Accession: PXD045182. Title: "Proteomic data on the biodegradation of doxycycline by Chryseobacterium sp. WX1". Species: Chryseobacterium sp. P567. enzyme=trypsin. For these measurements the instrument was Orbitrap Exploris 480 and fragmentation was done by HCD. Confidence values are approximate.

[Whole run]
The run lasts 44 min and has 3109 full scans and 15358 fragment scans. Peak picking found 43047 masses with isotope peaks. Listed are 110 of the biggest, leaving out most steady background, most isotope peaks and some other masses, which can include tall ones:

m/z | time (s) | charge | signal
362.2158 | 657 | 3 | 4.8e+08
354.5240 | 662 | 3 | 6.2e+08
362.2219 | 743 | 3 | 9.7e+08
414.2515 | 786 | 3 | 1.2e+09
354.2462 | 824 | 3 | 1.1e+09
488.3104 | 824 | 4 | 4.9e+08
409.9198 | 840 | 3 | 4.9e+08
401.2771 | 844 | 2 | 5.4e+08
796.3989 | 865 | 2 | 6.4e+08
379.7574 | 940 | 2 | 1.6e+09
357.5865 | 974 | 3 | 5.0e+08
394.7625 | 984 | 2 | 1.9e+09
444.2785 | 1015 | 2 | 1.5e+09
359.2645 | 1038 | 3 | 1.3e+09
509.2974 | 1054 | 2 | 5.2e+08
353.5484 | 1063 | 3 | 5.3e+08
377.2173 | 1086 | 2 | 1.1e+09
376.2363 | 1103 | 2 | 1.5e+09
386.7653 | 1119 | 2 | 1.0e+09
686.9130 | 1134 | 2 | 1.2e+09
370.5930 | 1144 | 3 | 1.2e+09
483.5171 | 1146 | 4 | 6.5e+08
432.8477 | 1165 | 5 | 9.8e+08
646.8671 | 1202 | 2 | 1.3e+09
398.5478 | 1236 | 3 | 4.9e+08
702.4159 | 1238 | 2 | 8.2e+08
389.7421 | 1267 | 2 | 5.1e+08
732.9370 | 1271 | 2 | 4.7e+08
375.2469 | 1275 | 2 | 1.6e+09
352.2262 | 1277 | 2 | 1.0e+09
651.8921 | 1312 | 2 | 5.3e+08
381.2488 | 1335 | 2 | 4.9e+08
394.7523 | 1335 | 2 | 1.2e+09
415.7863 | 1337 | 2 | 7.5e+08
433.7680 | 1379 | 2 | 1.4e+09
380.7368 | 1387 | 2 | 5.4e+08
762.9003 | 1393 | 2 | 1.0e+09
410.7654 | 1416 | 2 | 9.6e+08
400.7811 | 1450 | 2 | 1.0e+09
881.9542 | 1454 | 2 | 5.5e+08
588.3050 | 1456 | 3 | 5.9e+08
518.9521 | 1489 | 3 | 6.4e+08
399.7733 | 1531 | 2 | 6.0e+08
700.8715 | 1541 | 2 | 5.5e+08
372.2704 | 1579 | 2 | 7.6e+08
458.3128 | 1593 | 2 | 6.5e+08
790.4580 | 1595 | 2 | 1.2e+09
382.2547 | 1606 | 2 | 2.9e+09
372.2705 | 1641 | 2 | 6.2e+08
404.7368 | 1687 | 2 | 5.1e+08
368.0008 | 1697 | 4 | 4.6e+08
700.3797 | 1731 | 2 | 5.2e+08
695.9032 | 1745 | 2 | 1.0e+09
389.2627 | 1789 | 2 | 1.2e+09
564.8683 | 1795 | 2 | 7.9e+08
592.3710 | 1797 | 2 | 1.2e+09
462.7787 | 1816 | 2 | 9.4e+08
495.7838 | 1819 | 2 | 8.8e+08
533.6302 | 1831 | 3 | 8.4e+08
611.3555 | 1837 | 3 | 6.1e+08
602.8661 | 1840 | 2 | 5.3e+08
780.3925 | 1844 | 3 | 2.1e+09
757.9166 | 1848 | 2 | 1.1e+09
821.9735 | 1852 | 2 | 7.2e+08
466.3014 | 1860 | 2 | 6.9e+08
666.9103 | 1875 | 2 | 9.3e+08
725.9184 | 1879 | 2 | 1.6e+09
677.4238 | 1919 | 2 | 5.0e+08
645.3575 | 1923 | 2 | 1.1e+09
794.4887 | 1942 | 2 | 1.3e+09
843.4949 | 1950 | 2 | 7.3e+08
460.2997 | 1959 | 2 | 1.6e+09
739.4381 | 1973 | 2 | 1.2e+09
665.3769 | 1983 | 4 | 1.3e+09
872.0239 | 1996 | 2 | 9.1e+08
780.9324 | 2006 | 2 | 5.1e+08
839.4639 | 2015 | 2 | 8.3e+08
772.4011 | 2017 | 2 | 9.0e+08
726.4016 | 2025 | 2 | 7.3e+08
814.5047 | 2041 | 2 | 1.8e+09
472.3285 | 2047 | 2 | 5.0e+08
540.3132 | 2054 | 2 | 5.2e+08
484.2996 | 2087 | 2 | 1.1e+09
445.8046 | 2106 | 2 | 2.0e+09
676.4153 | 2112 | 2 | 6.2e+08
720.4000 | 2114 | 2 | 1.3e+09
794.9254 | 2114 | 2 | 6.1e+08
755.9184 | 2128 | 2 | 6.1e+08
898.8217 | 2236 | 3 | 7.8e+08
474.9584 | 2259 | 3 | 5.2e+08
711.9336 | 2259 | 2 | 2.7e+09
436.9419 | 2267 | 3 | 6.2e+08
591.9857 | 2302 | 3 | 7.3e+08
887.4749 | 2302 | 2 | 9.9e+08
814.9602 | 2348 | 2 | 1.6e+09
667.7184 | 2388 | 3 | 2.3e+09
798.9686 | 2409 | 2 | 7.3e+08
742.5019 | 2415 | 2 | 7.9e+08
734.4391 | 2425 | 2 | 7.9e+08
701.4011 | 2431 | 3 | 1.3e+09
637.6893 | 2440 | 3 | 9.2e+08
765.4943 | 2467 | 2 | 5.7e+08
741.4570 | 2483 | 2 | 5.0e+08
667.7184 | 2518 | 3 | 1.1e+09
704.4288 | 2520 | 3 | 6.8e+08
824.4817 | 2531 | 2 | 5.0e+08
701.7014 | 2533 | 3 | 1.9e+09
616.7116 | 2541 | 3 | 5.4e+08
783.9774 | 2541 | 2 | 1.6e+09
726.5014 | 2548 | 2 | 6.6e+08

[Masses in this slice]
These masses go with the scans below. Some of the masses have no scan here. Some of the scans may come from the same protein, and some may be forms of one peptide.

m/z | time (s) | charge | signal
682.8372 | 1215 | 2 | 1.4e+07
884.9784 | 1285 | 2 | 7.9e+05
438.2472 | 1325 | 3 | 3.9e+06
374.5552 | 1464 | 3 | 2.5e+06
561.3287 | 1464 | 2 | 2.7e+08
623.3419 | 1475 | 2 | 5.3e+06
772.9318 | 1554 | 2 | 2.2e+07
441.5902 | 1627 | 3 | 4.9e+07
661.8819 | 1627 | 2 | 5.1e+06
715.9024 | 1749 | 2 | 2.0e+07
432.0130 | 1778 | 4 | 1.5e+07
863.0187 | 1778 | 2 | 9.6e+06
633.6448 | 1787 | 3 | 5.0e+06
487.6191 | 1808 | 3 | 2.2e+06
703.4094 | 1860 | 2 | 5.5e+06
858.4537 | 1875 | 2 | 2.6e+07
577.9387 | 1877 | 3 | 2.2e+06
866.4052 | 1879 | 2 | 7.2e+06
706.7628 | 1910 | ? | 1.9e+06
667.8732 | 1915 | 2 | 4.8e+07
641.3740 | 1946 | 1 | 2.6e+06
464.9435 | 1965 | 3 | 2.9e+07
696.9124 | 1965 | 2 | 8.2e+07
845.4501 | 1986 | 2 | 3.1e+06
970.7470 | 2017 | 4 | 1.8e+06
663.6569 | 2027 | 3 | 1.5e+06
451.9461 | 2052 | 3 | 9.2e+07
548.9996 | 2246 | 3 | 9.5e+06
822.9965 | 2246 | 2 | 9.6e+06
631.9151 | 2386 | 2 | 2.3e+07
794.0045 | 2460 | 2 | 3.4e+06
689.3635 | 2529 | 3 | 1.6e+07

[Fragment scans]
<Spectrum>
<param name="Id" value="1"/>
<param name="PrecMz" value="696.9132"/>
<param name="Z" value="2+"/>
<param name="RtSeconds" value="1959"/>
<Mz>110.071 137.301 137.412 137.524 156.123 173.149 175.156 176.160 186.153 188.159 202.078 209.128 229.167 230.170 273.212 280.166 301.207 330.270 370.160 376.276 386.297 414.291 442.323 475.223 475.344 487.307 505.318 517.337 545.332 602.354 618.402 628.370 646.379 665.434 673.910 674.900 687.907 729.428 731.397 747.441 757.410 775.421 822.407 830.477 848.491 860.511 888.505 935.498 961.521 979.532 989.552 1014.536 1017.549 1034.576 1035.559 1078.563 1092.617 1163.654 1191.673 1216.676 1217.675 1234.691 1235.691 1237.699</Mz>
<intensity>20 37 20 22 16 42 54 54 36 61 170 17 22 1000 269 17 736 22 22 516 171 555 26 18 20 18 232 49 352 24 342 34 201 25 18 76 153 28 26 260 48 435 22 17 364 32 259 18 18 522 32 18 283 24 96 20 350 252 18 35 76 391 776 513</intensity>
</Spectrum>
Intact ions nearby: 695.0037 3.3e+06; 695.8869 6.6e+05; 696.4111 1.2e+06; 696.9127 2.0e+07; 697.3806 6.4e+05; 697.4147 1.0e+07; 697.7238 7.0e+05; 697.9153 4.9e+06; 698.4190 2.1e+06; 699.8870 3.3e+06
Best hit: [+229.1629]-AIMTELEK[+229.1629]
Assignment confidence: 99%
Source protein: ATP-dependent Clp protease ATP-binding subunit (EG352_15105, A0AAD1DXE3, Chryseobacterium indologenes)
Peak assignments: 230.170 is whole tag; 273.212 is a1; 301.207 is b1; 376.276 is y1; 386.297 is a2; 414.291 is b2; 475.223 is int(IMTE); 487.307 is y2-18; 505.318 is y2; 517.337 is a3; 545.332 is b3; 618.402 is y3; 628.370 is b4-18; 646.379 is b4; 687.907 is precursor-18^2; 729.428 is y4-18; 747.441 is y4; 757.410 is b5-18; 775.421 is b5; 830.477 is y5-18; 848.491 is y5; 860.511 is a6; 888.505 is b6; 961.521 is y6-18; 979.532 is y6; 989.552 is a7; 1017.549 is b7; 1092.617 is y7

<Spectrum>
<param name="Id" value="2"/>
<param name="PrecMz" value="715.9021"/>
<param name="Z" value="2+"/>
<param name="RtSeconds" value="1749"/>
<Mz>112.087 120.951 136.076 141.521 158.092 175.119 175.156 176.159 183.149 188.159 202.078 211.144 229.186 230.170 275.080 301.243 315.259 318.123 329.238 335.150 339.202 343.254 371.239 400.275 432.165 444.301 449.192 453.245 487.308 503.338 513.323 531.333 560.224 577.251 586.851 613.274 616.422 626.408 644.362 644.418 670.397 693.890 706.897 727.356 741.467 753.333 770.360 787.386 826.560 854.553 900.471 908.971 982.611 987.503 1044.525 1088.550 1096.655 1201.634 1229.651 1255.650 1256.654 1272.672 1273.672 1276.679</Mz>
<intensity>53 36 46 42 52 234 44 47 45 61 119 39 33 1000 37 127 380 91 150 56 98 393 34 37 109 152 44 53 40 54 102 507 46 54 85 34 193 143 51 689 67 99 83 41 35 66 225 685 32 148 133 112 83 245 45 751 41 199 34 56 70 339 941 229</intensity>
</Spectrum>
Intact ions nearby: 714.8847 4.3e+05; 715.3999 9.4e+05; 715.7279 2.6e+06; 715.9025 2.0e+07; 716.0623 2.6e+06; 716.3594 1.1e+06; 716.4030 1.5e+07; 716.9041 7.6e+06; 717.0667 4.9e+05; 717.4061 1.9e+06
Best hit: [+229.1629]-ITSIPLQNC[+57.0215]R
Assignment confidence: 99%
Source protein: YncE family protein (EU348_12570, A0A411DNP5, Chryseobacterium indologenes)
Peak assignments: 112.087 is Imm-R-17; 158.092 is y1-17; 175.119 is y1; 183.149 is int(IP-28); 211.144 is int(IP); 230.170 is whole tag; 275.080 is int(NC[+57.0215]); 315.259 is a1; 318.123 is y2-17; 335.150 is y2; 339.202 is int(PLQ); 343.254 is b1; 432.165 is y3-17; 444.301 is b2; 449.192 is y3; 453.245 is int(PLQN); 503.338 is a3; 513.323 is b3-18; 531.333 is b3; 560.224 is y4-17; 577.251 is y4; 613.274 is int(PLQNC[+57.0215]); 616.422 is a4; 626.408 is b4-18; 644.418 is b4; 706.897 is precursor-18^2; 741.467 is b5; 770.360 is y6-17; 787.386 is y6; 826.560 is a6; 854.553 is b6; 900.471 is y7; 982.611 is b7; 987.503 is y8; 1088.550 is y9; 1096.655 is b8

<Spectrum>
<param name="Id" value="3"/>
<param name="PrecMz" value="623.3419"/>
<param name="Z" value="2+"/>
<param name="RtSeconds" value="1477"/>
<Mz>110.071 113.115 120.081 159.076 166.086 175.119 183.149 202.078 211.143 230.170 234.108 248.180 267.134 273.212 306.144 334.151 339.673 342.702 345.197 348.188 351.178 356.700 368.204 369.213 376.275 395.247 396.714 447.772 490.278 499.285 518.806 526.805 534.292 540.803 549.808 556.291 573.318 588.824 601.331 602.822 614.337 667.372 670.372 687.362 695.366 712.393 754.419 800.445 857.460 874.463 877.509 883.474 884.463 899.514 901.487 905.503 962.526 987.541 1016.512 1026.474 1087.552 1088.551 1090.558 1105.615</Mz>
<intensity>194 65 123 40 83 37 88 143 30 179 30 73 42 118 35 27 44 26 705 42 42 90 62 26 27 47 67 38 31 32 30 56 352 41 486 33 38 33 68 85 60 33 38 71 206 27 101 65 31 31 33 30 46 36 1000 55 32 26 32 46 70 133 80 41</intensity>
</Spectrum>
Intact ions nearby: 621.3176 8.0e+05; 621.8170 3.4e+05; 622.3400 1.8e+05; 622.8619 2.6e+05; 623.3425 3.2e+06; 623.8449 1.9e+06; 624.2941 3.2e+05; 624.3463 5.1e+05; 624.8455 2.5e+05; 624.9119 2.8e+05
Best hit: [+229.1629]-DPNRPIGTF
Assignment confidence: 95%
Source protein: ATP-dependent Clp protease ATP-binding subunit (EG352_15105, A0AAD1DXE3, Chryseobacterium indologenes)
Peak assignments: 120.081 is Imm-F; 159.076 is int(GT); 166.086 is y1; 183.149 is int(PI-28); 211.143 is int(PI); 230.170 is whole tag; 267.134 is y2; 306.144 is y3-18; 345.197 is b1; 348.188 is b4-17^2; 356.700 is b4^2; 368.204 is int(PNR); 369.213 is int(PIGT); 396.714 is b5-17^2; 490.278 is b7^2; 534.292 is y5; 540.803 is b8^2; 556.291 is b3; 614.337 is precursor-18^2; 695.366 is b4-17; 712.393 is b4; 883.474 is y8-18; 884.463 is y8-17; 901.487 is y8; 905.503 is b6-17; 962.526 is b7-17

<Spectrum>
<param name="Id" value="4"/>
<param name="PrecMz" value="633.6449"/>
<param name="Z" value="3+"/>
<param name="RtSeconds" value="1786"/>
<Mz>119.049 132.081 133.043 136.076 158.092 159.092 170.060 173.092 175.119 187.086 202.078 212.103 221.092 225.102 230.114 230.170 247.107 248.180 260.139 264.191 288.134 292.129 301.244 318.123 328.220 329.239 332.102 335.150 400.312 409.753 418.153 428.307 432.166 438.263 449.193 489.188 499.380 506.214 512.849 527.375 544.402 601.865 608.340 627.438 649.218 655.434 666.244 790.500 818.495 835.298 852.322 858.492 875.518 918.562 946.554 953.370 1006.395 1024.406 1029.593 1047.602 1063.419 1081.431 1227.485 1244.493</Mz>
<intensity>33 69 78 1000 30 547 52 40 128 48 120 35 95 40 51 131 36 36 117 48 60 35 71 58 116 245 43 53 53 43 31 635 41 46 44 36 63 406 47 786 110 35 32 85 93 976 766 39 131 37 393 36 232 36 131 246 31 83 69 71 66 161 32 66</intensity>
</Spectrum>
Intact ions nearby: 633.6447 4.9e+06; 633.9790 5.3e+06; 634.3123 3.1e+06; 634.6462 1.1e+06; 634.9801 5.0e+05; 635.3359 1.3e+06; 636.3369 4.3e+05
Best hit: [+229.1629]-VVVQYGATWC[+57.0215]GNC[+57.0215]R
Assignment confidence: 99%
Source protein: Thioredoxin (EU348_21305, A0A411DT56, Chryseobacterium indologenes)
Peak assignments: 133.043 is Imm-C(cam); 136.076 is Imm-Y; 158.092 is y1-17; 159.092 is Imm-W; 173.092 is int(AT); 175.119 is y1; 212.103 is int(GAT-18); 221.092 is int(YG); 225.102 is y3^2; 230.114 is int(GAT); 230.170 is whole tag; 260.139 is int(TW-28); 288.134 is int(TW); 292.129 is int(QY); 301.244 is a1; 318.123 is y2-17; 329.239 is b1; 332.102 is int(C[+57.0215]GN); 335.150 is y2; 400.312 is a2; 418.153 is y6-17^2; 428.307 is b2; 432.166 is y3-17; 449.193 is y3; 489.188 is y4-17; 499.380 is a3; 506.214 is y4; 527.375 is b3; 627.438 is a4; 649.218 is y5-17; 655.434 is b4; 666.244 is y5; 790.500 is a5; 818.495 is b5; 835.298 is y6-17; 852.322 is y6; 858.492 is b6-17; 875.518 is b6; 918.562 is a7; 946.554 is b7; 953.370 is y7; 1006.395 is y8-18; 1024.406 is y8; 1029.593 is b8-18; 1047.602 is b8; 1063.419 is y9-18; 1081.431 is y9; 1244.493 is y10

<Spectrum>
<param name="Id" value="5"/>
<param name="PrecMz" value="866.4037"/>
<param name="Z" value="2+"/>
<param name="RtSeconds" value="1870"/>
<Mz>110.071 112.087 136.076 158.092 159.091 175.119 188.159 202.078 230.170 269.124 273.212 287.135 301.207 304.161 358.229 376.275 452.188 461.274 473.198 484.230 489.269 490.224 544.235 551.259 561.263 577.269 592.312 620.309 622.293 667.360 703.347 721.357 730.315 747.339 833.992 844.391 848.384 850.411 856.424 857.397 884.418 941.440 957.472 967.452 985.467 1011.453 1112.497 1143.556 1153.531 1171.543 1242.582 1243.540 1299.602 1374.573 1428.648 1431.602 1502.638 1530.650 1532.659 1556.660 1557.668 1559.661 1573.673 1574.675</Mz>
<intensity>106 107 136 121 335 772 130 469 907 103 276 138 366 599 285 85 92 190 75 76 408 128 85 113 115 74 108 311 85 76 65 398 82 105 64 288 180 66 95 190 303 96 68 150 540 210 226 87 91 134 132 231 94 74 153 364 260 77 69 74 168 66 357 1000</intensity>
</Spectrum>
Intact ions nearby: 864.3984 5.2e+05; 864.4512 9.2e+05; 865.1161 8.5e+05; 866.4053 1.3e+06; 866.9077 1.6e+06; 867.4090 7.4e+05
Best hit: [+229.1629]-AGMMTYTWAGEER
Assignment confidence: 99%
Source protein: N-acetyltransferase (EU348_15300, A0A411DTY9, Chryseobacterium indologenes)
Peak assignments: 112.087 is Imm-R-17; 136.076 is Imm-Y; 158.092 is y1-17; 159.091 is Imm-W; 175.119 is y1; 230.170 is whole tag; 273.212 is a1; 287.135 is y2-17; 301.207 is b1; 304.161 is y2; 358.229 is b2; 461.274 is a3; 473.198 is y4-17; 489.269 is b3; 490.224 is y4; 544.235 is y5-17; 561.263 is y5; 592.312 is a4; 620.309 is b4; 703.347 is b5-18; 721.357 is b5; 730.315 is y6-17; 747.339 is y6; 848.384 is y7; 856.424 is a6; 857.397 is precursor-18^2; 884.418 is b6; 957.472 is a7; 967.452 is b7-18; 985.467 is b7; 1011.453 is y8; 1112.497 is y9; 1143.556 is a8; 1153.531 is b8-18; 1171.543 is b8; 1242.582 is b9; 1243.540 is y10; 1299.602 is b10; 1374.573 is y11; 1428.648 is b11; 1431.602 is y12

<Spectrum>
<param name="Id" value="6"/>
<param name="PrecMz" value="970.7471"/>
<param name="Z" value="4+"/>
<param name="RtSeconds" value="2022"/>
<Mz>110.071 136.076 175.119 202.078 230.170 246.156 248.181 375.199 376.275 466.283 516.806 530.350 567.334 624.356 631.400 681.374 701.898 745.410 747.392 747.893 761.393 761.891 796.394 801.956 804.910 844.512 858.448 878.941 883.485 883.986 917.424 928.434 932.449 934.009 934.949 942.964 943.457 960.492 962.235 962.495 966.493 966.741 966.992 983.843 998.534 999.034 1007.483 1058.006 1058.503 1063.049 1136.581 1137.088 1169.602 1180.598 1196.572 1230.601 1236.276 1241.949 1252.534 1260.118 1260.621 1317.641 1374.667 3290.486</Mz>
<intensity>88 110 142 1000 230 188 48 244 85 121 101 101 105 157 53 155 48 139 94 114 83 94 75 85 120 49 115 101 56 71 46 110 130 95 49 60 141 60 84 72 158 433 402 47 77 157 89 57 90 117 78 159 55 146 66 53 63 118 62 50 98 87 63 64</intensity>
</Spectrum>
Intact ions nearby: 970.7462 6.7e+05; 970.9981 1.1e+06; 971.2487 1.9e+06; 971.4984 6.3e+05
Best hit: not identified

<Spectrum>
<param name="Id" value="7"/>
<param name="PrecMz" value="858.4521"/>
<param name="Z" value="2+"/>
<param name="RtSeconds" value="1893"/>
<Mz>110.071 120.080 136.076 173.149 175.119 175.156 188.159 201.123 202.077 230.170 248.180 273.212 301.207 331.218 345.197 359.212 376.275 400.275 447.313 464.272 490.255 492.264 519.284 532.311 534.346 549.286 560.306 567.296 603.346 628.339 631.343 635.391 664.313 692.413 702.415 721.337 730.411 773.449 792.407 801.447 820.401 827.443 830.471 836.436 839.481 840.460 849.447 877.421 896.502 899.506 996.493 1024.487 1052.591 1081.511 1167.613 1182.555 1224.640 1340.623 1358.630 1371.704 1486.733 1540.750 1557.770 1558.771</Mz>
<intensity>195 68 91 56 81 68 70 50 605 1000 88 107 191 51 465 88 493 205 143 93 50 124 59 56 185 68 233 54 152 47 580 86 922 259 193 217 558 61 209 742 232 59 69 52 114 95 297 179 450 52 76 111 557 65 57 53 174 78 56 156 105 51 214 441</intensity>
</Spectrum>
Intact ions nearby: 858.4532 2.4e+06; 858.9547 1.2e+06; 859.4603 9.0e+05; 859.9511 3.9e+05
Best hit: [+229.1629]-DFGDGVGFGTSAK[+229.1629]
Assignment confidence: 99%
Source protein: ATP-dependent Clp protease ATP-binding subunit (EG352_15105, A0AAD1DXE3, Chryseobacterium indologenes)
Peak assignments: 120.080 is Imm-F; 230.170 is whole tag; 345.197 is b1; 376.275 is y1; 447.313 is y2; 464.272 is a2; 492.264 is b2; 534.346 is y3; 549.286 is b3; 635.391 is y4; 664.313 is b4; 692.413 is y5; 721.337 is b5; 792.407 is a6; 820.401 is b6; 839.481 is y6; 849.447 is precursor-18^2; 877.421 is b7; 896.502 is y7; 996.493 is a8; 1024.487 is b8; 1052.591 is y9; 1081.511 is b9; 1167.613 is y10; 1182.555 is b10; 1224.640 is y11; 1340.623 is b12; 1371.704 is y12

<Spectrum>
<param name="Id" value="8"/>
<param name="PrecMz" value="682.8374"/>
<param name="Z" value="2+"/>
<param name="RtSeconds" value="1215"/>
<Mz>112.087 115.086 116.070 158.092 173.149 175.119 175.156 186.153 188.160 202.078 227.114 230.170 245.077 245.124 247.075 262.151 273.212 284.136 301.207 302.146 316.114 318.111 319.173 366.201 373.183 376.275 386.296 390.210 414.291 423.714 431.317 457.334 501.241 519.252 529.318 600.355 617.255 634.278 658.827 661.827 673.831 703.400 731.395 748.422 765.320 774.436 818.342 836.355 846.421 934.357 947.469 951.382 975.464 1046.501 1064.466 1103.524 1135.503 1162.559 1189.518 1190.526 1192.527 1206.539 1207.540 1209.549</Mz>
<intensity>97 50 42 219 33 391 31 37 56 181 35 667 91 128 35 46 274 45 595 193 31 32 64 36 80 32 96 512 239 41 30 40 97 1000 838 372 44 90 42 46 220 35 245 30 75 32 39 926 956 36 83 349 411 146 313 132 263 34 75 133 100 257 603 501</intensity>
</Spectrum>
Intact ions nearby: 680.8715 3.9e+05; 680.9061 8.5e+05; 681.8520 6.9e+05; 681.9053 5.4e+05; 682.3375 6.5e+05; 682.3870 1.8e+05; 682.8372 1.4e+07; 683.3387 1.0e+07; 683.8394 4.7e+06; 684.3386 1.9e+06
Best hit: [+229.1629]-AIDAMDEAGSR
Assignment confidence: 99%
Source protein: ATP-dependent Clp protease ATP-binding subunit (EG352_15105, A0AAD1DXE3, Chryseobacterium indologenes)
Peak assignments: 112.087 is Imm-R-17; 158.092 is y1-17; 175.119 is y1; 230.170 is whole tag; 245.077 is int(DE); 245.124 is y2-17; 247.075 is int(MD); 262.151 is y2; 273.212 is a1; 301.207 is b1; 302.146 is y3-17; 316.114 is int(DEA); 318.111 is int(DAM); 319.173 is y3; 373.183 is y4-17; 386.296 is a2; 390.210 is y4; 414.291 is b2; 501.241 is y5-18; 519.252 is y5; 529.318 is b3; 600.355 is b4; 617.255 is y6-17; 634.278 is y6; 673.831 is precursor-18^2; 703.400 is a5; 731.395 is b5; 765.320 is y7; 818.342 is y8-18; 836.355 is y8; 846.421 is b6; 934.357 is y9-17; 947.469 is a7; 951.382 is y9; 975.464 is b7; 1046.501 is b8; 1064.466 is y10; 1103.524 is b9

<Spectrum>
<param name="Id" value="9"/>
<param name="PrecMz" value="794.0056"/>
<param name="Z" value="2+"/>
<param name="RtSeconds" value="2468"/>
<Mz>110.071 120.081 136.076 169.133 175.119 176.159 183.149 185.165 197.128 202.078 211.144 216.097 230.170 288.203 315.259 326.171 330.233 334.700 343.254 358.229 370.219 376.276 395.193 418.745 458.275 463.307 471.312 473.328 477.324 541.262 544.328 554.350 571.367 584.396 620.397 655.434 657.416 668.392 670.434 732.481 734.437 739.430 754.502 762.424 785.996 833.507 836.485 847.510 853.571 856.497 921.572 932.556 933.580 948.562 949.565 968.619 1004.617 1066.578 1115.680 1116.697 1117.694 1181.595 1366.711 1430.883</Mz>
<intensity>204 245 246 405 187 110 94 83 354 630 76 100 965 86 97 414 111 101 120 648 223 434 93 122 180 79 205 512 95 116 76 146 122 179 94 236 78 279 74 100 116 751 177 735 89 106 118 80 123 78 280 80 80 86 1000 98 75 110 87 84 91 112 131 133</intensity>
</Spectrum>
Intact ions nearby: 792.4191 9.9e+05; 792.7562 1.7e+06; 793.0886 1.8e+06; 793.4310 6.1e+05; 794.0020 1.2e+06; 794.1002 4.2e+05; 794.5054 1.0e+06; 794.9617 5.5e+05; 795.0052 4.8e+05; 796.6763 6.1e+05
Best hit: [+229.1629]-QILAVVNFPK[+229.1629]
Assignment confidence: 99%
Source protein: tRNA-binding protein (EU348_18655, A0A411DRW0, Chryseobacterium indologenes)
Peak assignments: 120.081 is Imm-F; 230.170 is whole tag; 330.233 is a1; 358.229 is b1; 376.276 is y1; 458.275 is y6-17^2; 471.312 is b2; 473.328 is y2; 584.396 is b3; 620.397 is y3; 655.434 is b4; 734.437 is y4; 754.502 is b5; 833.507 is y5; 853.571 is b6; 1116.697 is y8; 1117.694 is y8 M+1

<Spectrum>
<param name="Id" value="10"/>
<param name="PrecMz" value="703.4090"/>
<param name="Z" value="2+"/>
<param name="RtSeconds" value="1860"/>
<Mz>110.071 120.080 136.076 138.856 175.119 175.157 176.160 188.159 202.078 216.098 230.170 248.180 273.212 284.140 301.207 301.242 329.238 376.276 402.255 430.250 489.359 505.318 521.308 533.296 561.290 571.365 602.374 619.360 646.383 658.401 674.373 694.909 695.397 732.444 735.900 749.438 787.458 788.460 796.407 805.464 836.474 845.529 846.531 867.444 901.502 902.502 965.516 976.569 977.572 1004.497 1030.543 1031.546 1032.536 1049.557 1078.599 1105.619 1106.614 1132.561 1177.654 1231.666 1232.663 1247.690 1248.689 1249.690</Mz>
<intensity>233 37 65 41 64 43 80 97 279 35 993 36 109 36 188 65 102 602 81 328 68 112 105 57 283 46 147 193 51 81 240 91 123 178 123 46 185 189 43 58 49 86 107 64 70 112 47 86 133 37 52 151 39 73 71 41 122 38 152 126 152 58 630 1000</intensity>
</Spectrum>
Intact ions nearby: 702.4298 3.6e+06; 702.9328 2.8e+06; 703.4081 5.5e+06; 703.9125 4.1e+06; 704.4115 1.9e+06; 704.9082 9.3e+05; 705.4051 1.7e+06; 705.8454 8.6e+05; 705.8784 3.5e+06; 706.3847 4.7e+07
Best hit: [+229.1629]-AEMLLNEK[+229.1629]
Assignment confidence: 99%
Source protein: YiaAB two helix domain-containing protein (EG352_09025, A0AAD1DW47, Chryseobacterium indologenes)
Peak assignments: 230.170 is whole tag; 273.212 is a1; 301.207 is b1; 376.276 is y1; 402.255 is a2; 430.250 is b2; 505.318 is y2; 533.296 is a3; 561.290 is b3; 619.360 is y3; 646.383 is a4; 674.373 is b4; 732.444 is y4; 787.458 is b5; 788.460 is b5 M+1; 845.529 is y5; 901.502 is b6; 976.569 is y6; 1030.543 is b7; 1105.619 is y7

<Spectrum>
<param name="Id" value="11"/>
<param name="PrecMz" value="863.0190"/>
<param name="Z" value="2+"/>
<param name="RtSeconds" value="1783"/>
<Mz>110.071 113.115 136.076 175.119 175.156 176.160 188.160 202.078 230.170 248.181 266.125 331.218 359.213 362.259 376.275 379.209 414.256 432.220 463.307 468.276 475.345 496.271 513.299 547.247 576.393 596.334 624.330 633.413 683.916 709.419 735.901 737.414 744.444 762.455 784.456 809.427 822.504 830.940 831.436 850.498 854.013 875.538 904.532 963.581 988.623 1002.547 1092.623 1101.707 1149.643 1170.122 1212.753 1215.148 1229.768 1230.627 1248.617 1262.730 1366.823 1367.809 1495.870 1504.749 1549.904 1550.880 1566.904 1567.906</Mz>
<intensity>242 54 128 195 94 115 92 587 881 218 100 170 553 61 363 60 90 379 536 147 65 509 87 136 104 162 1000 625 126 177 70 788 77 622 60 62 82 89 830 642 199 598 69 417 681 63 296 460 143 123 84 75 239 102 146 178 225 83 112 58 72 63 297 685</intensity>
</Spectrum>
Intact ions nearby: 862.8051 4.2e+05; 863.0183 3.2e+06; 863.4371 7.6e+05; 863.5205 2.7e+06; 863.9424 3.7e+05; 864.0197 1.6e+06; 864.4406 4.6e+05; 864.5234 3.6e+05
Best hit: [+229.1629]-EHQILIEGISK[+229.1629]
Assignment confidence: 99%
Source protein: tRNA-2-methylthio-N(6)-dimethylallyladenosine synthase (miaB, A0A411DPD6, Chryseobacterium indologenes)
Peak assignments: 110.071 is Imm-H; 230.170 is whole tag; 266.125 is int(HQ); 331.218 is a1; 359.213 is b1; 376.275 is y1; 379.209 is int(HQI); 463.307 is y2; 468.276 is a2; 496.271 is b2; 576.393 is y3; 596.334 is a3; 624.330 is b3; 633.413 is y4; 683.916 is y10^2; 709.419 is a4; 737.414 is b4; 744.444 is y5-18; 762.455 is y5; 822.504 is a5; 850.498 is b5; 854.013 is precursor-18^2; 875.538 is y6; 963.581 is b6; 988.623 is y7; 1092.623 is b7; 1101.707 is y8; 1149.643 is b8; 1229.768 is y9; 1262.730 is b9; 1366.823 is y10

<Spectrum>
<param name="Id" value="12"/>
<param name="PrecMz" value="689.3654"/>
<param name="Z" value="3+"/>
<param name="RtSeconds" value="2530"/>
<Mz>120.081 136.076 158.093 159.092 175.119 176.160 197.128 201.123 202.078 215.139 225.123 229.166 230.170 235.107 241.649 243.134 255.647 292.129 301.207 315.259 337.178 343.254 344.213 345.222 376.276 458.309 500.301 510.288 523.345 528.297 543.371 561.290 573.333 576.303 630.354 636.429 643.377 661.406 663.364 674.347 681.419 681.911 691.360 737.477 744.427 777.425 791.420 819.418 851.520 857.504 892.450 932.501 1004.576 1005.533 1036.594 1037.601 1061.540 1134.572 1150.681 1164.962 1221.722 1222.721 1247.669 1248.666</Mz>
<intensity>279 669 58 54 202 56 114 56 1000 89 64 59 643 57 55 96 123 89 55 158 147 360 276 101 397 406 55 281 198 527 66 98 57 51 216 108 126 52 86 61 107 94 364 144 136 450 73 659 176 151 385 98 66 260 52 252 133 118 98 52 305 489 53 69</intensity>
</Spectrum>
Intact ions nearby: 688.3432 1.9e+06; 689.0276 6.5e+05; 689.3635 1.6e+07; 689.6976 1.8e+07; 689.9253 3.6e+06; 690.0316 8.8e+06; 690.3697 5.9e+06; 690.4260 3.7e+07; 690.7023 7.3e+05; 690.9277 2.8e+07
Best hit: [+229.1629]-NPSYQLEIDFGDLGIR
Assignment confidence: 99%
Source protein: tRNA-binding protein (EU348_18655, A0A411DRW0, Chryseobacterium indologenes)
Peak assignments: 120.081 is Imm-F; 136.076 is Imm-Y; 158.093 is y1-17; 175.119 is y1; 215.139 is int(LE-28); 225.123 is int(LE-18); 230.170 is whole tag; 243.134 is int(LE); 292.129 is int(YQ); 344.213 is b1; 345.222 is y3; 458.309 is y4; 500.301 is a3; 510.288 is b3-18; 528.297 is b3; 573.333 is y5; 630.354 is y6; 663.364 is a4; 691.360 is b4; 777.425 is y7; 791.420 is a5; 819.418 is b5; 892.450 is y8; 932.501 is b6; 1005.533 is y9; 1061.540 is b7; 1134.572 is y10; 1247.669 is y11; 1248.666 is y11 M+1

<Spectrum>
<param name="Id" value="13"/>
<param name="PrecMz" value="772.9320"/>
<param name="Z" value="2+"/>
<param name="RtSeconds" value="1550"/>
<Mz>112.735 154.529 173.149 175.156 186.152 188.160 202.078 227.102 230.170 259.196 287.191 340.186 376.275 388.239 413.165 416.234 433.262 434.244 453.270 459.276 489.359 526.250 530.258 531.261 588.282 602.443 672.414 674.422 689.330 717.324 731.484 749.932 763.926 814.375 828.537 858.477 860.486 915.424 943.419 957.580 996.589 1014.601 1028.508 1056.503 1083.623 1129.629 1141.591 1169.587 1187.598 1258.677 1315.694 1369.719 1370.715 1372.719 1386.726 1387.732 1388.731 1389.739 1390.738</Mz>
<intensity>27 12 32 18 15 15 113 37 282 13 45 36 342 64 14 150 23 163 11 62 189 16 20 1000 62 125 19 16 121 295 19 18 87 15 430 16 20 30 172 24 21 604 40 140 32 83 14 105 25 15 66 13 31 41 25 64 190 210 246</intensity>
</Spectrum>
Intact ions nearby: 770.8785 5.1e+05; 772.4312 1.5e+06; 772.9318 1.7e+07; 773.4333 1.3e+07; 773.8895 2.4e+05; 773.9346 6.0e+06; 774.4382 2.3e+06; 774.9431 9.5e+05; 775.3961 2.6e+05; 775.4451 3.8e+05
Best hit: [+229.1629]-GEN[+0.9840]GEPELIK[+229.1629]
Assignment confidence: 99%
Source protein: succinate dehydrogenase (EU348_04610, A0A411DJG2, Chryseobacterium indologenes)
Peak assignments: 227.102 is int(EP); 230.170 is whole tag; 259.196 is a1; 287.191 is b1; 340.186 is int(PEL); 376.275 is y1; 388.239 is a2; 413.165 is int(GEPE); 416.234 is b2; 453.270 is int(PELI); 489.359 is y2; 531.261 is b3; 588.282 is b4; 602.443 is y3; 689.330 is a5; 717.324 is b5; 731.484 is y4; 763.926 is precursor-18^2; 814.375 is b6; 828.537 is y5; 915.424 is a7; 943.419 is b7; 957.580 is y6; 996.589 is y7-18; 1014.601 is y7; 1028.508 is a8; 1056.503 is b8; 1129.629 is y8; 1141.591 is a9; 1169.587 is b9; 1258.677 is y9

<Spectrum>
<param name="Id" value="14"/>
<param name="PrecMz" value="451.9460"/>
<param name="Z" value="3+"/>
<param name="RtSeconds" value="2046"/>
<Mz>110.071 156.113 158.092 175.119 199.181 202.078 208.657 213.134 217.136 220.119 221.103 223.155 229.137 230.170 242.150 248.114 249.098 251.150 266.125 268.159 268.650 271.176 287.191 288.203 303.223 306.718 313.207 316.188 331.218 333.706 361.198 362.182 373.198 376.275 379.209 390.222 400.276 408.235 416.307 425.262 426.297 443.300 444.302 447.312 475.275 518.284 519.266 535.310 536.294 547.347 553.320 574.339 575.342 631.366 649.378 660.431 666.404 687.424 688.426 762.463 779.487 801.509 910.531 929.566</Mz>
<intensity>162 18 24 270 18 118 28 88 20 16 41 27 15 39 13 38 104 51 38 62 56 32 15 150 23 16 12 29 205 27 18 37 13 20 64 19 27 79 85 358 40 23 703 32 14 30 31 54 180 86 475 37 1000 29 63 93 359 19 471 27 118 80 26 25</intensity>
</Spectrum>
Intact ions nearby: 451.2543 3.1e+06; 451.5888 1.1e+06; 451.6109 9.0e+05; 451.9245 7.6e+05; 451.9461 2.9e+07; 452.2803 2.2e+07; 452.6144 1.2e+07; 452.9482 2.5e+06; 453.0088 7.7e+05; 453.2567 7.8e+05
Best hit: [+229.1629]-TIMLLQHLR
Assignment confidence: 99%
Source protein: GDP-mannose pyrophosphatase (nudK, A0AAD0YYE8, Chryseobacterium indologenes)
Peak assignments: 110.071 is Imm-H; 158.092 is y1-17; 175.119 is y1; 213.134 is y3^2; 223.155 is int(HL-28); 230.170 is whole tag; 242.150 is int(LQ); 251.150 is int(HL); 266.125 is int(QH); 268.650 is y4-17^2; 271.176 is y2-17; 288.203 is y2; 303.223 is a1; 331.218 is b1; 333.706 is y5^2; 379.209 is int(LQH); 408.235 is y3-17; 416.307 is a2; 425.262 is y3; 444.302 is b2; 535.310 is y4-18; 536.294 is y4-17; 547.347 is a3; 553.320 is y4; 575.342 is b3; 649.378 is y5-17; 660.431 is a4; 666.404 is y5; 688.426 is b4; 762.463 is y6-17; 779.487 is y6; 801.509 is b5; 910.531 is y7; 929.566 is b6

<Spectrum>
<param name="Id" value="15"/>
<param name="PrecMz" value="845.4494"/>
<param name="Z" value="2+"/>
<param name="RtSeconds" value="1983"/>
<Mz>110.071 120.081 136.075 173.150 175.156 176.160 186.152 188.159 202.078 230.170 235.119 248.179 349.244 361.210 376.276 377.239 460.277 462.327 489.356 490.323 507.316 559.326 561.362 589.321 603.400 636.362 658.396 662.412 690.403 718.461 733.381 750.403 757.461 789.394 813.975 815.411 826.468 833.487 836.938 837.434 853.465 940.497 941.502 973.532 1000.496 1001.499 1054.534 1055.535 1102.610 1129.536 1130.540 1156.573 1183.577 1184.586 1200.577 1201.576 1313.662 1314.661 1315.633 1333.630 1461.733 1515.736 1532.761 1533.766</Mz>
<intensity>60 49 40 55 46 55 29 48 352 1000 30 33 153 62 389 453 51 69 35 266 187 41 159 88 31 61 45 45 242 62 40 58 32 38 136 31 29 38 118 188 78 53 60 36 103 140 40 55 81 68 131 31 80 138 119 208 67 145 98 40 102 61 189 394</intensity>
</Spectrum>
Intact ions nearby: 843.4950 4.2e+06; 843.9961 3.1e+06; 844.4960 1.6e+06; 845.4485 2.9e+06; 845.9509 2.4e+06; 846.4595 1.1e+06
Best hit: [+229.1629]-FIAEYSNEMK[+229.1629]
Assignment confidence: 99%
Source protein: GDP-mannose pyrophosphatase (nudK, A0AAD0YYE8, Chryseobacterium indologenes)
Peak assignments: 120.081 is Imm-F; 136.075 is Imm-Y; 230.170 is whole tag; 349.244 is a1; 376.276 is y1; 377.239 is b1; 462.327 is a2; 490.323 is b2; 507.316 is y2; 561.362 is b3; 636.362 is y3; 662.412 is a4; 690.403 is b4; 733.381 is y4-17; 750.403 is y4; 836.938 is precursor-17^2; 837.434 is y5; 853.465 is b5; 940.497 is b6; 941.502 is b6 M+1; 1000.496 is y6; 1054.534 is b7; 1129.536 is y7; 1183.577 is b8; 1200.577 is y8; 1313.662 is y9

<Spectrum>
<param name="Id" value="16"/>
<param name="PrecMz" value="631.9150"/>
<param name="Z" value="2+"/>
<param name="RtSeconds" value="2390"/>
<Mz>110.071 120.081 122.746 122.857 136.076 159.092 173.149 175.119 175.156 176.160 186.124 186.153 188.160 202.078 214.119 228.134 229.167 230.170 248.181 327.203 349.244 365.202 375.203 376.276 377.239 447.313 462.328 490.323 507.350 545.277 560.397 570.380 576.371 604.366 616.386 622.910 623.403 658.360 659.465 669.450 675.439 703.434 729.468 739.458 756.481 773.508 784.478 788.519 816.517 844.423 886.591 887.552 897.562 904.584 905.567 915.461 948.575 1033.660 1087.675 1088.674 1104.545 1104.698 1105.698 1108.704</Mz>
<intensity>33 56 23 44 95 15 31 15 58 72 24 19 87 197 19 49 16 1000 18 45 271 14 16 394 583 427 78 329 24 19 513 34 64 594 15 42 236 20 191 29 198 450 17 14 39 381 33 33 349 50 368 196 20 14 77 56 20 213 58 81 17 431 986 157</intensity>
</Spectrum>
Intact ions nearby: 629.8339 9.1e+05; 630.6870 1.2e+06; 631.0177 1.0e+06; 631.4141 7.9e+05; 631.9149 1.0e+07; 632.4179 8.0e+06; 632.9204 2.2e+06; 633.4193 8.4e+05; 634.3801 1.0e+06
Best hit: [+229.1629]-FLNVLAK[+229.1629]
Assignment confidence: 99%
Source protein: 1-acyl-sn-glycerol-3-phosphate acyltransferase (EU348_03165, A0A411DIK5, Chryseobacterium indologenes)
Peak assignments: 120.081 is Imm-F; 186.124 is int(NV-28); 214.119 is int(NV); 228.134 is int(LN); 230.170 is whole tag; 327.203 is int(LNV); 349.244 is a1; 376.276 is y1; 377.239 is b1; 447.313 is y2; 462.328 is a2; 490.323 is b2; 560.397 is y3; 576.371 is a3; 604.366 is b3; 622.910 is precursor-18^2; 623.403 is precursor-17^2; 659.465 is y4; 675.439 is a4; 703.434 is b4; 756.481 is y5-17; 773.508 is y5; 788.519 is a5; 816.517 is b5; 886.591 is y6; 887.552 is b6

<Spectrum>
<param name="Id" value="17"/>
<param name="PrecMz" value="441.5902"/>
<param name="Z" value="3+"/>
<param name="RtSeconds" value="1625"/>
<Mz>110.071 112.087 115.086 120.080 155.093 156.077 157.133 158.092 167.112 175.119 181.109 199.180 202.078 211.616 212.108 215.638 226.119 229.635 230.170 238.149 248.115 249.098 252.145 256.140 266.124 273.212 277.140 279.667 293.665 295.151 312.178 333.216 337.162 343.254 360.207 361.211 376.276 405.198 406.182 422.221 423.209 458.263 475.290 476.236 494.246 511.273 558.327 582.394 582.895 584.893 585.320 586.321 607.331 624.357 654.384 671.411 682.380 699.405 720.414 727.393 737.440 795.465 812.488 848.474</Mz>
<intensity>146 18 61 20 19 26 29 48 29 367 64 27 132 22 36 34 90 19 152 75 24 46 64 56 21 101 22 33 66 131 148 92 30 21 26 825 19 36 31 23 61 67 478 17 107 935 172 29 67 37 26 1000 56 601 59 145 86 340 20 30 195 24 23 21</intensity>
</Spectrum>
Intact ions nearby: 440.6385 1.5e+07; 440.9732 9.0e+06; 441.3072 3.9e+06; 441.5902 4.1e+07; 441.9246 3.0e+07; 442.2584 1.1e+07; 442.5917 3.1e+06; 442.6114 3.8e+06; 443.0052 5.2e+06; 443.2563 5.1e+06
Best hit: [+229.1629]-MPQLLAQHR
Assignment confidence: 99%
Source protein: 1-acyl-sn-glycerol-3-phosphate acyltransferase (EU348_03165, A0A411DIK5, Chryseobacterium indologenes)
Peak assignments: 110.071 is Imm-H; 112.087 is Imm-R-17; 158.092 is y1-17; 175.119 is y1; 212.108 is y3-17^2; 226.119 is int(PQ); 230.170 is whole tag; 256.140 is y4^2; 266.124 is int(QH); 295.151 is y2-17; 312.178 is y2; 333.216 is a1; 337.162 is int(AQH); 361.211 is b1; 423.209 is y3-17; 458.263 is b2; 494.246 is y4-17; 511.273 is y4; 558.327 is a3; 586.321 is b3; 607.331 is y5-17; 624.357 is y5; 671.411 is a4; 682.380 is b4-17; 699.405 is b4; 720.414 is y6-17; 737.440 is y6; 795.465 is b5-17; 812.488 is b5; 848.474 is y7-17

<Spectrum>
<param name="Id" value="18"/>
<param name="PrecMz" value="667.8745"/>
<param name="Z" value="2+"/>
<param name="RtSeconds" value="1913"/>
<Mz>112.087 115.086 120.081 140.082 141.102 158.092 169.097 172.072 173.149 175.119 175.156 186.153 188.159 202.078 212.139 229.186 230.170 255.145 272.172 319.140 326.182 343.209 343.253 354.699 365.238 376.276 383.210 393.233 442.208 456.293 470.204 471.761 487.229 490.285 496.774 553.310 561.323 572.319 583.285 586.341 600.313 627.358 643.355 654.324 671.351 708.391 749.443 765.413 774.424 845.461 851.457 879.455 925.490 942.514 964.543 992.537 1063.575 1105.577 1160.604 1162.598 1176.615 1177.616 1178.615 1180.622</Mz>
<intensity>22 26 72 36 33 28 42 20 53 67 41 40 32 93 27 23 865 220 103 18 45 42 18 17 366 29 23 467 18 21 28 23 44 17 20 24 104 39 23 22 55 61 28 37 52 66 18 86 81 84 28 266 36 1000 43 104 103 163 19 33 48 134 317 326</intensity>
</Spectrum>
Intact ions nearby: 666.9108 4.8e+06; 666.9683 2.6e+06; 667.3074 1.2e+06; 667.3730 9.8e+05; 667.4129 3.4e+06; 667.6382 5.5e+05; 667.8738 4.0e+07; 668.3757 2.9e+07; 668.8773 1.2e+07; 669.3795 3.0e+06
Best hit: [+229.1629]-YPAFGNLAPR
Assignment confidence: 99%
Source protein: succinate dehydrogenase (EU348_04610, A0A411DJG2, Chryseobacterium indologenes)
Peak assignments: 112.087 is Imm-R-17; 120.081 is Imm-F; 141.102 is int(PA-28); 158.092 is y1-17; 169.097 is int(PA); 172.072 is int(GN); 175.119 is y1; 230.170 is whole tag; 255.145 is y2-17; 272.172 is y2; 319.140 is int(FGN); 326.182 is y3-17; 343.209 is y3; 365.238 is a1; 393.233 is b1; 456.293 is y4; 471.761 is y9^2; 487.229 is int(PAFGN); 490.285 is b2; 553.310 is y5-17; 561.323 is b3; 600.313 is int(PAFGNL); 627.358 is y6; 708.391 is b4; 765.413 is b5; 774.424 is y7; 845.461 is y8; 851.457 is a6; 879.455 is b6; 925.490 is y9-17; 942.514 is y9; 964.543 is a7; 992.537 is b7; 1063.575 is b8

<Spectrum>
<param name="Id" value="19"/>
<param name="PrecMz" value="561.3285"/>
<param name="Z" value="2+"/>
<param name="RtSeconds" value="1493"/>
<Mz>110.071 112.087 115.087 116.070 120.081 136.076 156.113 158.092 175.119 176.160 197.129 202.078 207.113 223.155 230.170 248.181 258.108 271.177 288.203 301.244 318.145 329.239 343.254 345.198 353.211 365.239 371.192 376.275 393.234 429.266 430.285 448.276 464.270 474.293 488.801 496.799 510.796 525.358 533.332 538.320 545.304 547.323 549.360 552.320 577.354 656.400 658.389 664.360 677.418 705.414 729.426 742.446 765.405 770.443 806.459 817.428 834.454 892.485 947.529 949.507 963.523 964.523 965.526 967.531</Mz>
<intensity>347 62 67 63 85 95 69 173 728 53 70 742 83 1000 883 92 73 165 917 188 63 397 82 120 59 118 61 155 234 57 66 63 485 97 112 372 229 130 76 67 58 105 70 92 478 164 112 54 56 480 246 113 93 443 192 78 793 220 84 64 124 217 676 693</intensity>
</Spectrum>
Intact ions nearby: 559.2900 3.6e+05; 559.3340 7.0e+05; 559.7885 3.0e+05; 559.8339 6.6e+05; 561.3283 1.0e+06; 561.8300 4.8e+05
Best hit: [+229.1629]-YAIQEIR
Assignment confidence: 90%
Could also be: [+229.1629]-YAIQELR (confidence 10%)
Leucine and isoleucine cannot be told apart here.
Source protein: succinate dehydrogenase (EU348_04610, A0A411DJG2, Chryseobacterium indologenes)
Peak assignments, taking the likeliest candidate: 112.087 is Imm-R-17; 136.076 is Imm-Y; 158.092 is y1-17; 175.119 is y1; 230.170 is whole tag; 271.177 is y2-17; 288.203 is y2; 365.239 is a1; 371.192 is int(IQE); 393.234 is b1; 464.270 is b2; 545.304 is y4; 549.360 is a3; 552.320 is precursor-18^2; 577.354 is b3; 658.389 is y5; 677.418 is a4; 705.414 is b4; 729.426 is y6; 806.459 is a5; 817.428 is b5-17; 834.454 is b5

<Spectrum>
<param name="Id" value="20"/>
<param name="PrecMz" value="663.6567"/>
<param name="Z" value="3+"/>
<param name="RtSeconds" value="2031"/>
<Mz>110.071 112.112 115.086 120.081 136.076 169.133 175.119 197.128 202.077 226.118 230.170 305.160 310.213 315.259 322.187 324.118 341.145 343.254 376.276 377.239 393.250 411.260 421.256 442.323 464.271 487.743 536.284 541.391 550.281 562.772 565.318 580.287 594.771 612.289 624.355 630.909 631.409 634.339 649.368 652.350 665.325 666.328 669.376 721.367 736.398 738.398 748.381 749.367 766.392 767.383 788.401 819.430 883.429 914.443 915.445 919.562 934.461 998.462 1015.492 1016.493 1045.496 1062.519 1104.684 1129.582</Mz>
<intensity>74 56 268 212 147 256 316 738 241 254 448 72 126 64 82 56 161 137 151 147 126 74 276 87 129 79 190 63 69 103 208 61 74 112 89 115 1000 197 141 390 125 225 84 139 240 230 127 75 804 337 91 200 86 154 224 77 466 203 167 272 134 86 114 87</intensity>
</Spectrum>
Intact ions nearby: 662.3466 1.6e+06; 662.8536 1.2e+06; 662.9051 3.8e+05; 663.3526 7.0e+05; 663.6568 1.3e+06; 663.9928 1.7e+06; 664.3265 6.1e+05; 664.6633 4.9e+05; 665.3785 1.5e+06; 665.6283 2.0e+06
Best hit: [+229.1629]-FSTSNPQDM[+15.9949]SLDVFR
Assignment confidence: 99%
Source protein: tRNA-2-methylthio-N(6)-dimethylallyladenosine synthase (miaB, A0A411DPD6, Chryseobacterium indologenes)
Peak assignments: 120.081 is Imm-F; 175.119 is y1; 230.170 is whole tag; 305.160 is y2-17; 322.187 is y2; 341.145 is int(PQD); 377.239 is b1; 421.256 is y3; 464.271 is b2; 536.284 is y4; 565.318 is b3; 580.287 is y10-64^2; 612.289 is y10^2; 624.355 is a4; 634.339 is b4-18; 649.368 is y5; 652.350 is b4; 736.398 is y6; 738.398 is a5; 748.381 is b5-18; 749.367 is b5-17; 766.392 is b5; 819.430 is y7-64; 883.429 is y7; 934.461 is y8-64; 998.462 is y8; 1062.519 is y9-64

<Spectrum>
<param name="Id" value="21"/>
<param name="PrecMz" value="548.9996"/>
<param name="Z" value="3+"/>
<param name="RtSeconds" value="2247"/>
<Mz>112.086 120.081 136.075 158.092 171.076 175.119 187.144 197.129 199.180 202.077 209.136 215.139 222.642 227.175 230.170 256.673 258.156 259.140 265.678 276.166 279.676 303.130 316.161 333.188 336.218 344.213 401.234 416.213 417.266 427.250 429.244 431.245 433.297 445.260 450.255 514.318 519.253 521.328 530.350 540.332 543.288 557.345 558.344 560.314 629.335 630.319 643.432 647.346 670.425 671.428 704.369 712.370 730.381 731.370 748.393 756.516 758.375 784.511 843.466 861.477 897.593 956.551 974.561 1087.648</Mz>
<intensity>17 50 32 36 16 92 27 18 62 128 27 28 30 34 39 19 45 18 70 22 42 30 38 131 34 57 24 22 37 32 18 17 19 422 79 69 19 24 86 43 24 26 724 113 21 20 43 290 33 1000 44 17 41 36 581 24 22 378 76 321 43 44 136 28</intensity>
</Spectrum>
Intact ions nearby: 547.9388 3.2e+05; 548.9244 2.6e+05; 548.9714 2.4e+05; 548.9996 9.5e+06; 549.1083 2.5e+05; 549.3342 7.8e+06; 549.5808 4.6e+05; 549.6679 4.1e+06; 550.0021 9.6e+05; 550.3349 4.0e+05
Best hit: [+229.1629]-NTIIILTSNIGTR
Assignment confidence: 99%
Source protein: ATP-dependent Clp protease ATP-binding subunit (EG352_15105, A0AAD1DXE3, Chryseobacterium indologenes)
Peak assignments: 112.086 is Imm-R-17; 158.092 is y1-17; 175.119 is y1; 187.144 is int(TI-28); 197.129 is int(TI-18); 199.180 is int(II-28); 215.139 is int(TI); 227.175 is int(II); 230.170 is whole tag; 258.156 is y2-18; 259.140 is y2-17; 276.166 is y2; 303.130 is int(TSN); 316.161 is y3-17; 333.188 is y3; 344.213 is b1; 416.213 is int(LTSN); 417.266 is a2; 427.250 is b2-18; 429.244 is y4-17; 431.245 is y8^2; 445.260 is b2; 530.350 is a3; 540.332 is b3-18; 543.288 is y5-17; 558.344 is b3; 560.314 is y5; 629.335 is y6-18; 630.319 is y6-17; 643.432 is a4; 647.346 is y6; 671.428 is b4; 730.381 is y7-18; 731.370 is y7-17; 748.393 is y7; 756.516 is a5; 784.511 is b5; 843.466 is y8-18; 861.477 is y8; 897.593 is b6; 956.551 is y9-18; 974.561 is y9; 1087.648 is y10

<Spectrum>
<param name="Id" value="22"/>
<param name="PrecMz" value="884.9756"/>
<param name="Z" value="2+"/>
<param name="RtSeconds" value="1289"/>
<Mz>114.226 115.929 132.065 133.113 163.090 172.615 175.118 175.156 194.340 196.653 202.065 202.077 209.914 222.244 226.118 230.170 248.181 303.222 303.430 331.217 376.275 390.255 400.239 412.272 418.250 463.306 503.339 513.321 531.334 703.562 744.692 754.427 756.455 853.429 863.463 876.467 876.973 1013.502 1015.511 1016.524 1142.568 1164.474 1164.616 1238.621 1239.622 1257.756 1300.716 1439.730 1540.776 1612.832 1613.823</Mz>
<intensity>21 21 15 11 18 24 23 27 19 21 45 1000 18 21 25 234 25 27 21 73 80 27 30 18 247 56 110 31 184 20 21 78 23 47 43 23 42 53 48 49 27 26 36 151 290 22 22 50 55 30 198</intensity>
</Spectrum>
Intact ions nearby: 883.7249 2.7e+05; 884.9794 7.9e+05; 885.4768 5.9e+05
Best hit: [+229.1629]-TSLPQSGDYQSK[+229.1629]
Assignment confidence: 99%
Source protein: succinate dehydrogenase (EU348_04610, A0A411DJG2, Chryseobacterium indologenes)
Peak assignments: 230.170 is whole tag; 303.222 is a1; 331.217 is b1; 376.275 is y1; 390.255 is a2; 400.239 is b2-18; 418.250 is b2; 463.306 is y2; 503.339 is a3; 513.321 is b3-18; 531.334 is b3; 754.427 is y4; 756.455 is b5; 876.467 is precursor-17^2; 876.973 is precursor-17^2 M+1; 1013.502 is y7; 1015.511 is b8; 1238.621 is y9

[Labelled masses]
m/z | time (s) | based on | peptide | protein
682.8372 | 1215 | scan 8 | [+229.1629]-AIDAMDEAGSR | ATP-dependent Clp protease ATP-binding subunit (A0AAD1DXE3)
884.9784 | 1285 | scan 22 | [+229.1629]-TSLPQSGDYQSK[+229.1629] | succinate dehydrogenase (A0A411DJG2)
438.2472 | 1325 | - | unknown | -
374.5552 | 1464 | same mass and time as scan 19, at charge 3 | [+229.1629]-YAIQEIR | succinate dehydrogenase (A0A411DJG2)
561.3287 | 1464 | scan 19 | [+229.1629]-YAIQEIR | succinate dehydrogenase (A0A411DJG2)
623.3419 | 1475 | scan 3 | [+229.1629]-DPNRPIGTF | ATP-dependent Clp protease ATP-binding subunit (A0AAD1DXE3)
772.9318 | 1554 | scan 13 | [+229.1629]-GEN[+0.9840]GEPELIK[+229.1629] | succinate dehydrogenase (A0A411DJG2)
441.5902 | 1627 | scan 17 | [+229.1629]-MPQLLAQHR | 1-acyl-sn-glycerol-3-phosphate acyltransferase (A0A411DIK5)
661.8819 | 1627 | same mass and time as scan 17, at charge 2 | [+229.1629]-MPQLLAQHR | 1-acyl-sn-glycerol-3-phosphate acyltransferase (A0A411DIK5)
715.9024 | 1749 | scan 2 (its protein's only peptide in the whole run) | [+229.1629]-ITSIPLQNC[+57.0215]R | YncE family protein (A0A411DNP5) (rests on one peptide)
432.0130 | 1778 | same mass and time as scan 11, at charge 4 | [+229.1629]-EHQILIEGISK[+229.1629] | miaB
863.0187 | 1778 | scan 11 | [+229.1629]-EHQILIEGISK[+229.1629] | miaB
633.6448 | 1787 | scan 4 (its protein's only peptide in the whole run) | [+229.1629]-VVVQYGATWC[+57.0215]GNC[+57.0215]R | Thioredoxin (A0A411DT56) (rests on one peptide)
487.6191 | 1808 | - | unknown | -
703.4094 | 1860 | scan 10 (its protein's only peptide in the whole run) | [+229.1629]-AEMLLNEK[+229.1629] | YiaAB two helix domain-containing protein (A0AAD1DW47) (rests on one peptide)
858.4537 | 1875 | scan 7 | [+229.1629]-DFGDGVGFGTSAK[+229.1629] | ATP-dependent Clp protease ATP-binding subunit (A0AAD1DXE3)
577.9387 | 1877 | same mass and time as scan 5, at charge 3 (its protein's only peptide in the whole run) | [+229.1629]-AGMMTYTWAGEER | N-acetyltransferase (A0A411DTY9) (rests on one peptide)
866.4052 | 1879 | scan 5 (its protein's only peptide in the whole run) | [+229.1629]-AGMMTYTWAGEER | N-acetyltransferase (A0A411DTY9) (rests on one peptide)
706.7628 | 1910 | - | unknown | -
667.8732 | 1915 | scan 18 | [+229.1629]-YPAFGNLAPR | succinate dehydrogenase (A0A411DJG2)
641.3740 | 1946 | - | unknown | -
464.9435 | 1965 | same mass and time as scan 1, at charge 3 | [+229.1629]-AIMTELEK[+229.1629] | ATP-dependent Clp protease ATP-binding subunit (A0AAD1DXE3)
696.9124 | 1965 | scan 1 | [+229.1629]-AIMTELEK[+229.1629] | ATP-dependent Clp protease ATP-binding subunit (A0AAD1DXE3)
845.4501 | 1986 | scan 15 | [+229.1629]-FIAEYSNEMK[+229.1629] | nudK
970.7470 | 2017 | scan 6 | unknown | -
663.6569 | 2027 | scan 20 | [+229.1629]-FSTSNPQDM[+15.9949]SLDVFR | miaB
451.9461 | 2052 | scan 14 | [+229.1629]-TIMLLQHLR | nudK
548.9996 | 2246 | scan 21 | [+229.1629]-NTIIILTSNIGTR | ATP-dependent Clp protease ATP-binding subunit (A0AAD1DXE3)
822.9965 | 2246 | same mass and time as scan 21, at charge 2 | [+229.1629]-NTIIILTSNIGTR | ATP-dependent Clp protease ATP-binding subunit (A0AAD1DXE3)
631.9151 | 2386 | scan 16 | [+229.1629]-FLNVLAK[+229.1629] | 1-acyl-sn-glycerol-3-phosphate acyltransferase (A0A411DIK5)
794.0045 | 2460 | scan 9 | [+229.1629]-QILAVVNFPK[+229.1629] | tRNA-binding protein (A0A411DRW0)
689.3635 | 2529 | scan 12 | [+229.1629]-NPSYQLEIDFGDLGIR | tRNA-binding protein (A0A411DRW0)

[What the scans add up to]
- Scans 1, 3, 7, 8 and 21: 5 peptides of ATP-dependent Clp protease ATP-binding subunit (EG352_15105, A0AAD1DXE3, Chryseobacterium indologenes). These scans cover residues 285-292, 413-423, 555-563, 673-685 and 689-701 of its 845 residues.
- Scans 9 and 12: 2 peptides of tRNA-binding protein (EU348_18655, A0A411DRW0, Chryseobacterium indologenes). These scans cover residues 33-48 and 67-76 of its 115 residues.
- Scans 11 and 20: 2 peptides of tRNA-2-methylthio-N(6)-dimethylallyladenosine synthase (miaB, A0A411DPD6, Chryseobacterium indologenes). These scans cover residues 271-285 and 420-430 of its 478 residues.
- Scans 13, 18, 19 and 22: 4 peptides of succinate dehydrogenase (EU348_04610, A0A411DJG2, Chryseobacterium indologenes). These scans cover residues 268-279, 321-330, 525-531 and 613-622 of its 638 residues.
- Scans 14 and 15: 2 peptides of GDP-mannose pyrophosphatase (nudK, A0AAD0YYE8, Chryseobacterium indologenes). These scans cover residues 133-142 and 180-188 of its 193 residues.
- Scans 16 and 17: 2 peptides of 1-acyl-sn-glycerol-3-phosphate acyltransferase (EU348_03165, A0A411DIK5, Chryseobacterium indologenes). These scans cover residues 132-138 and 235-243 of its 380 residues.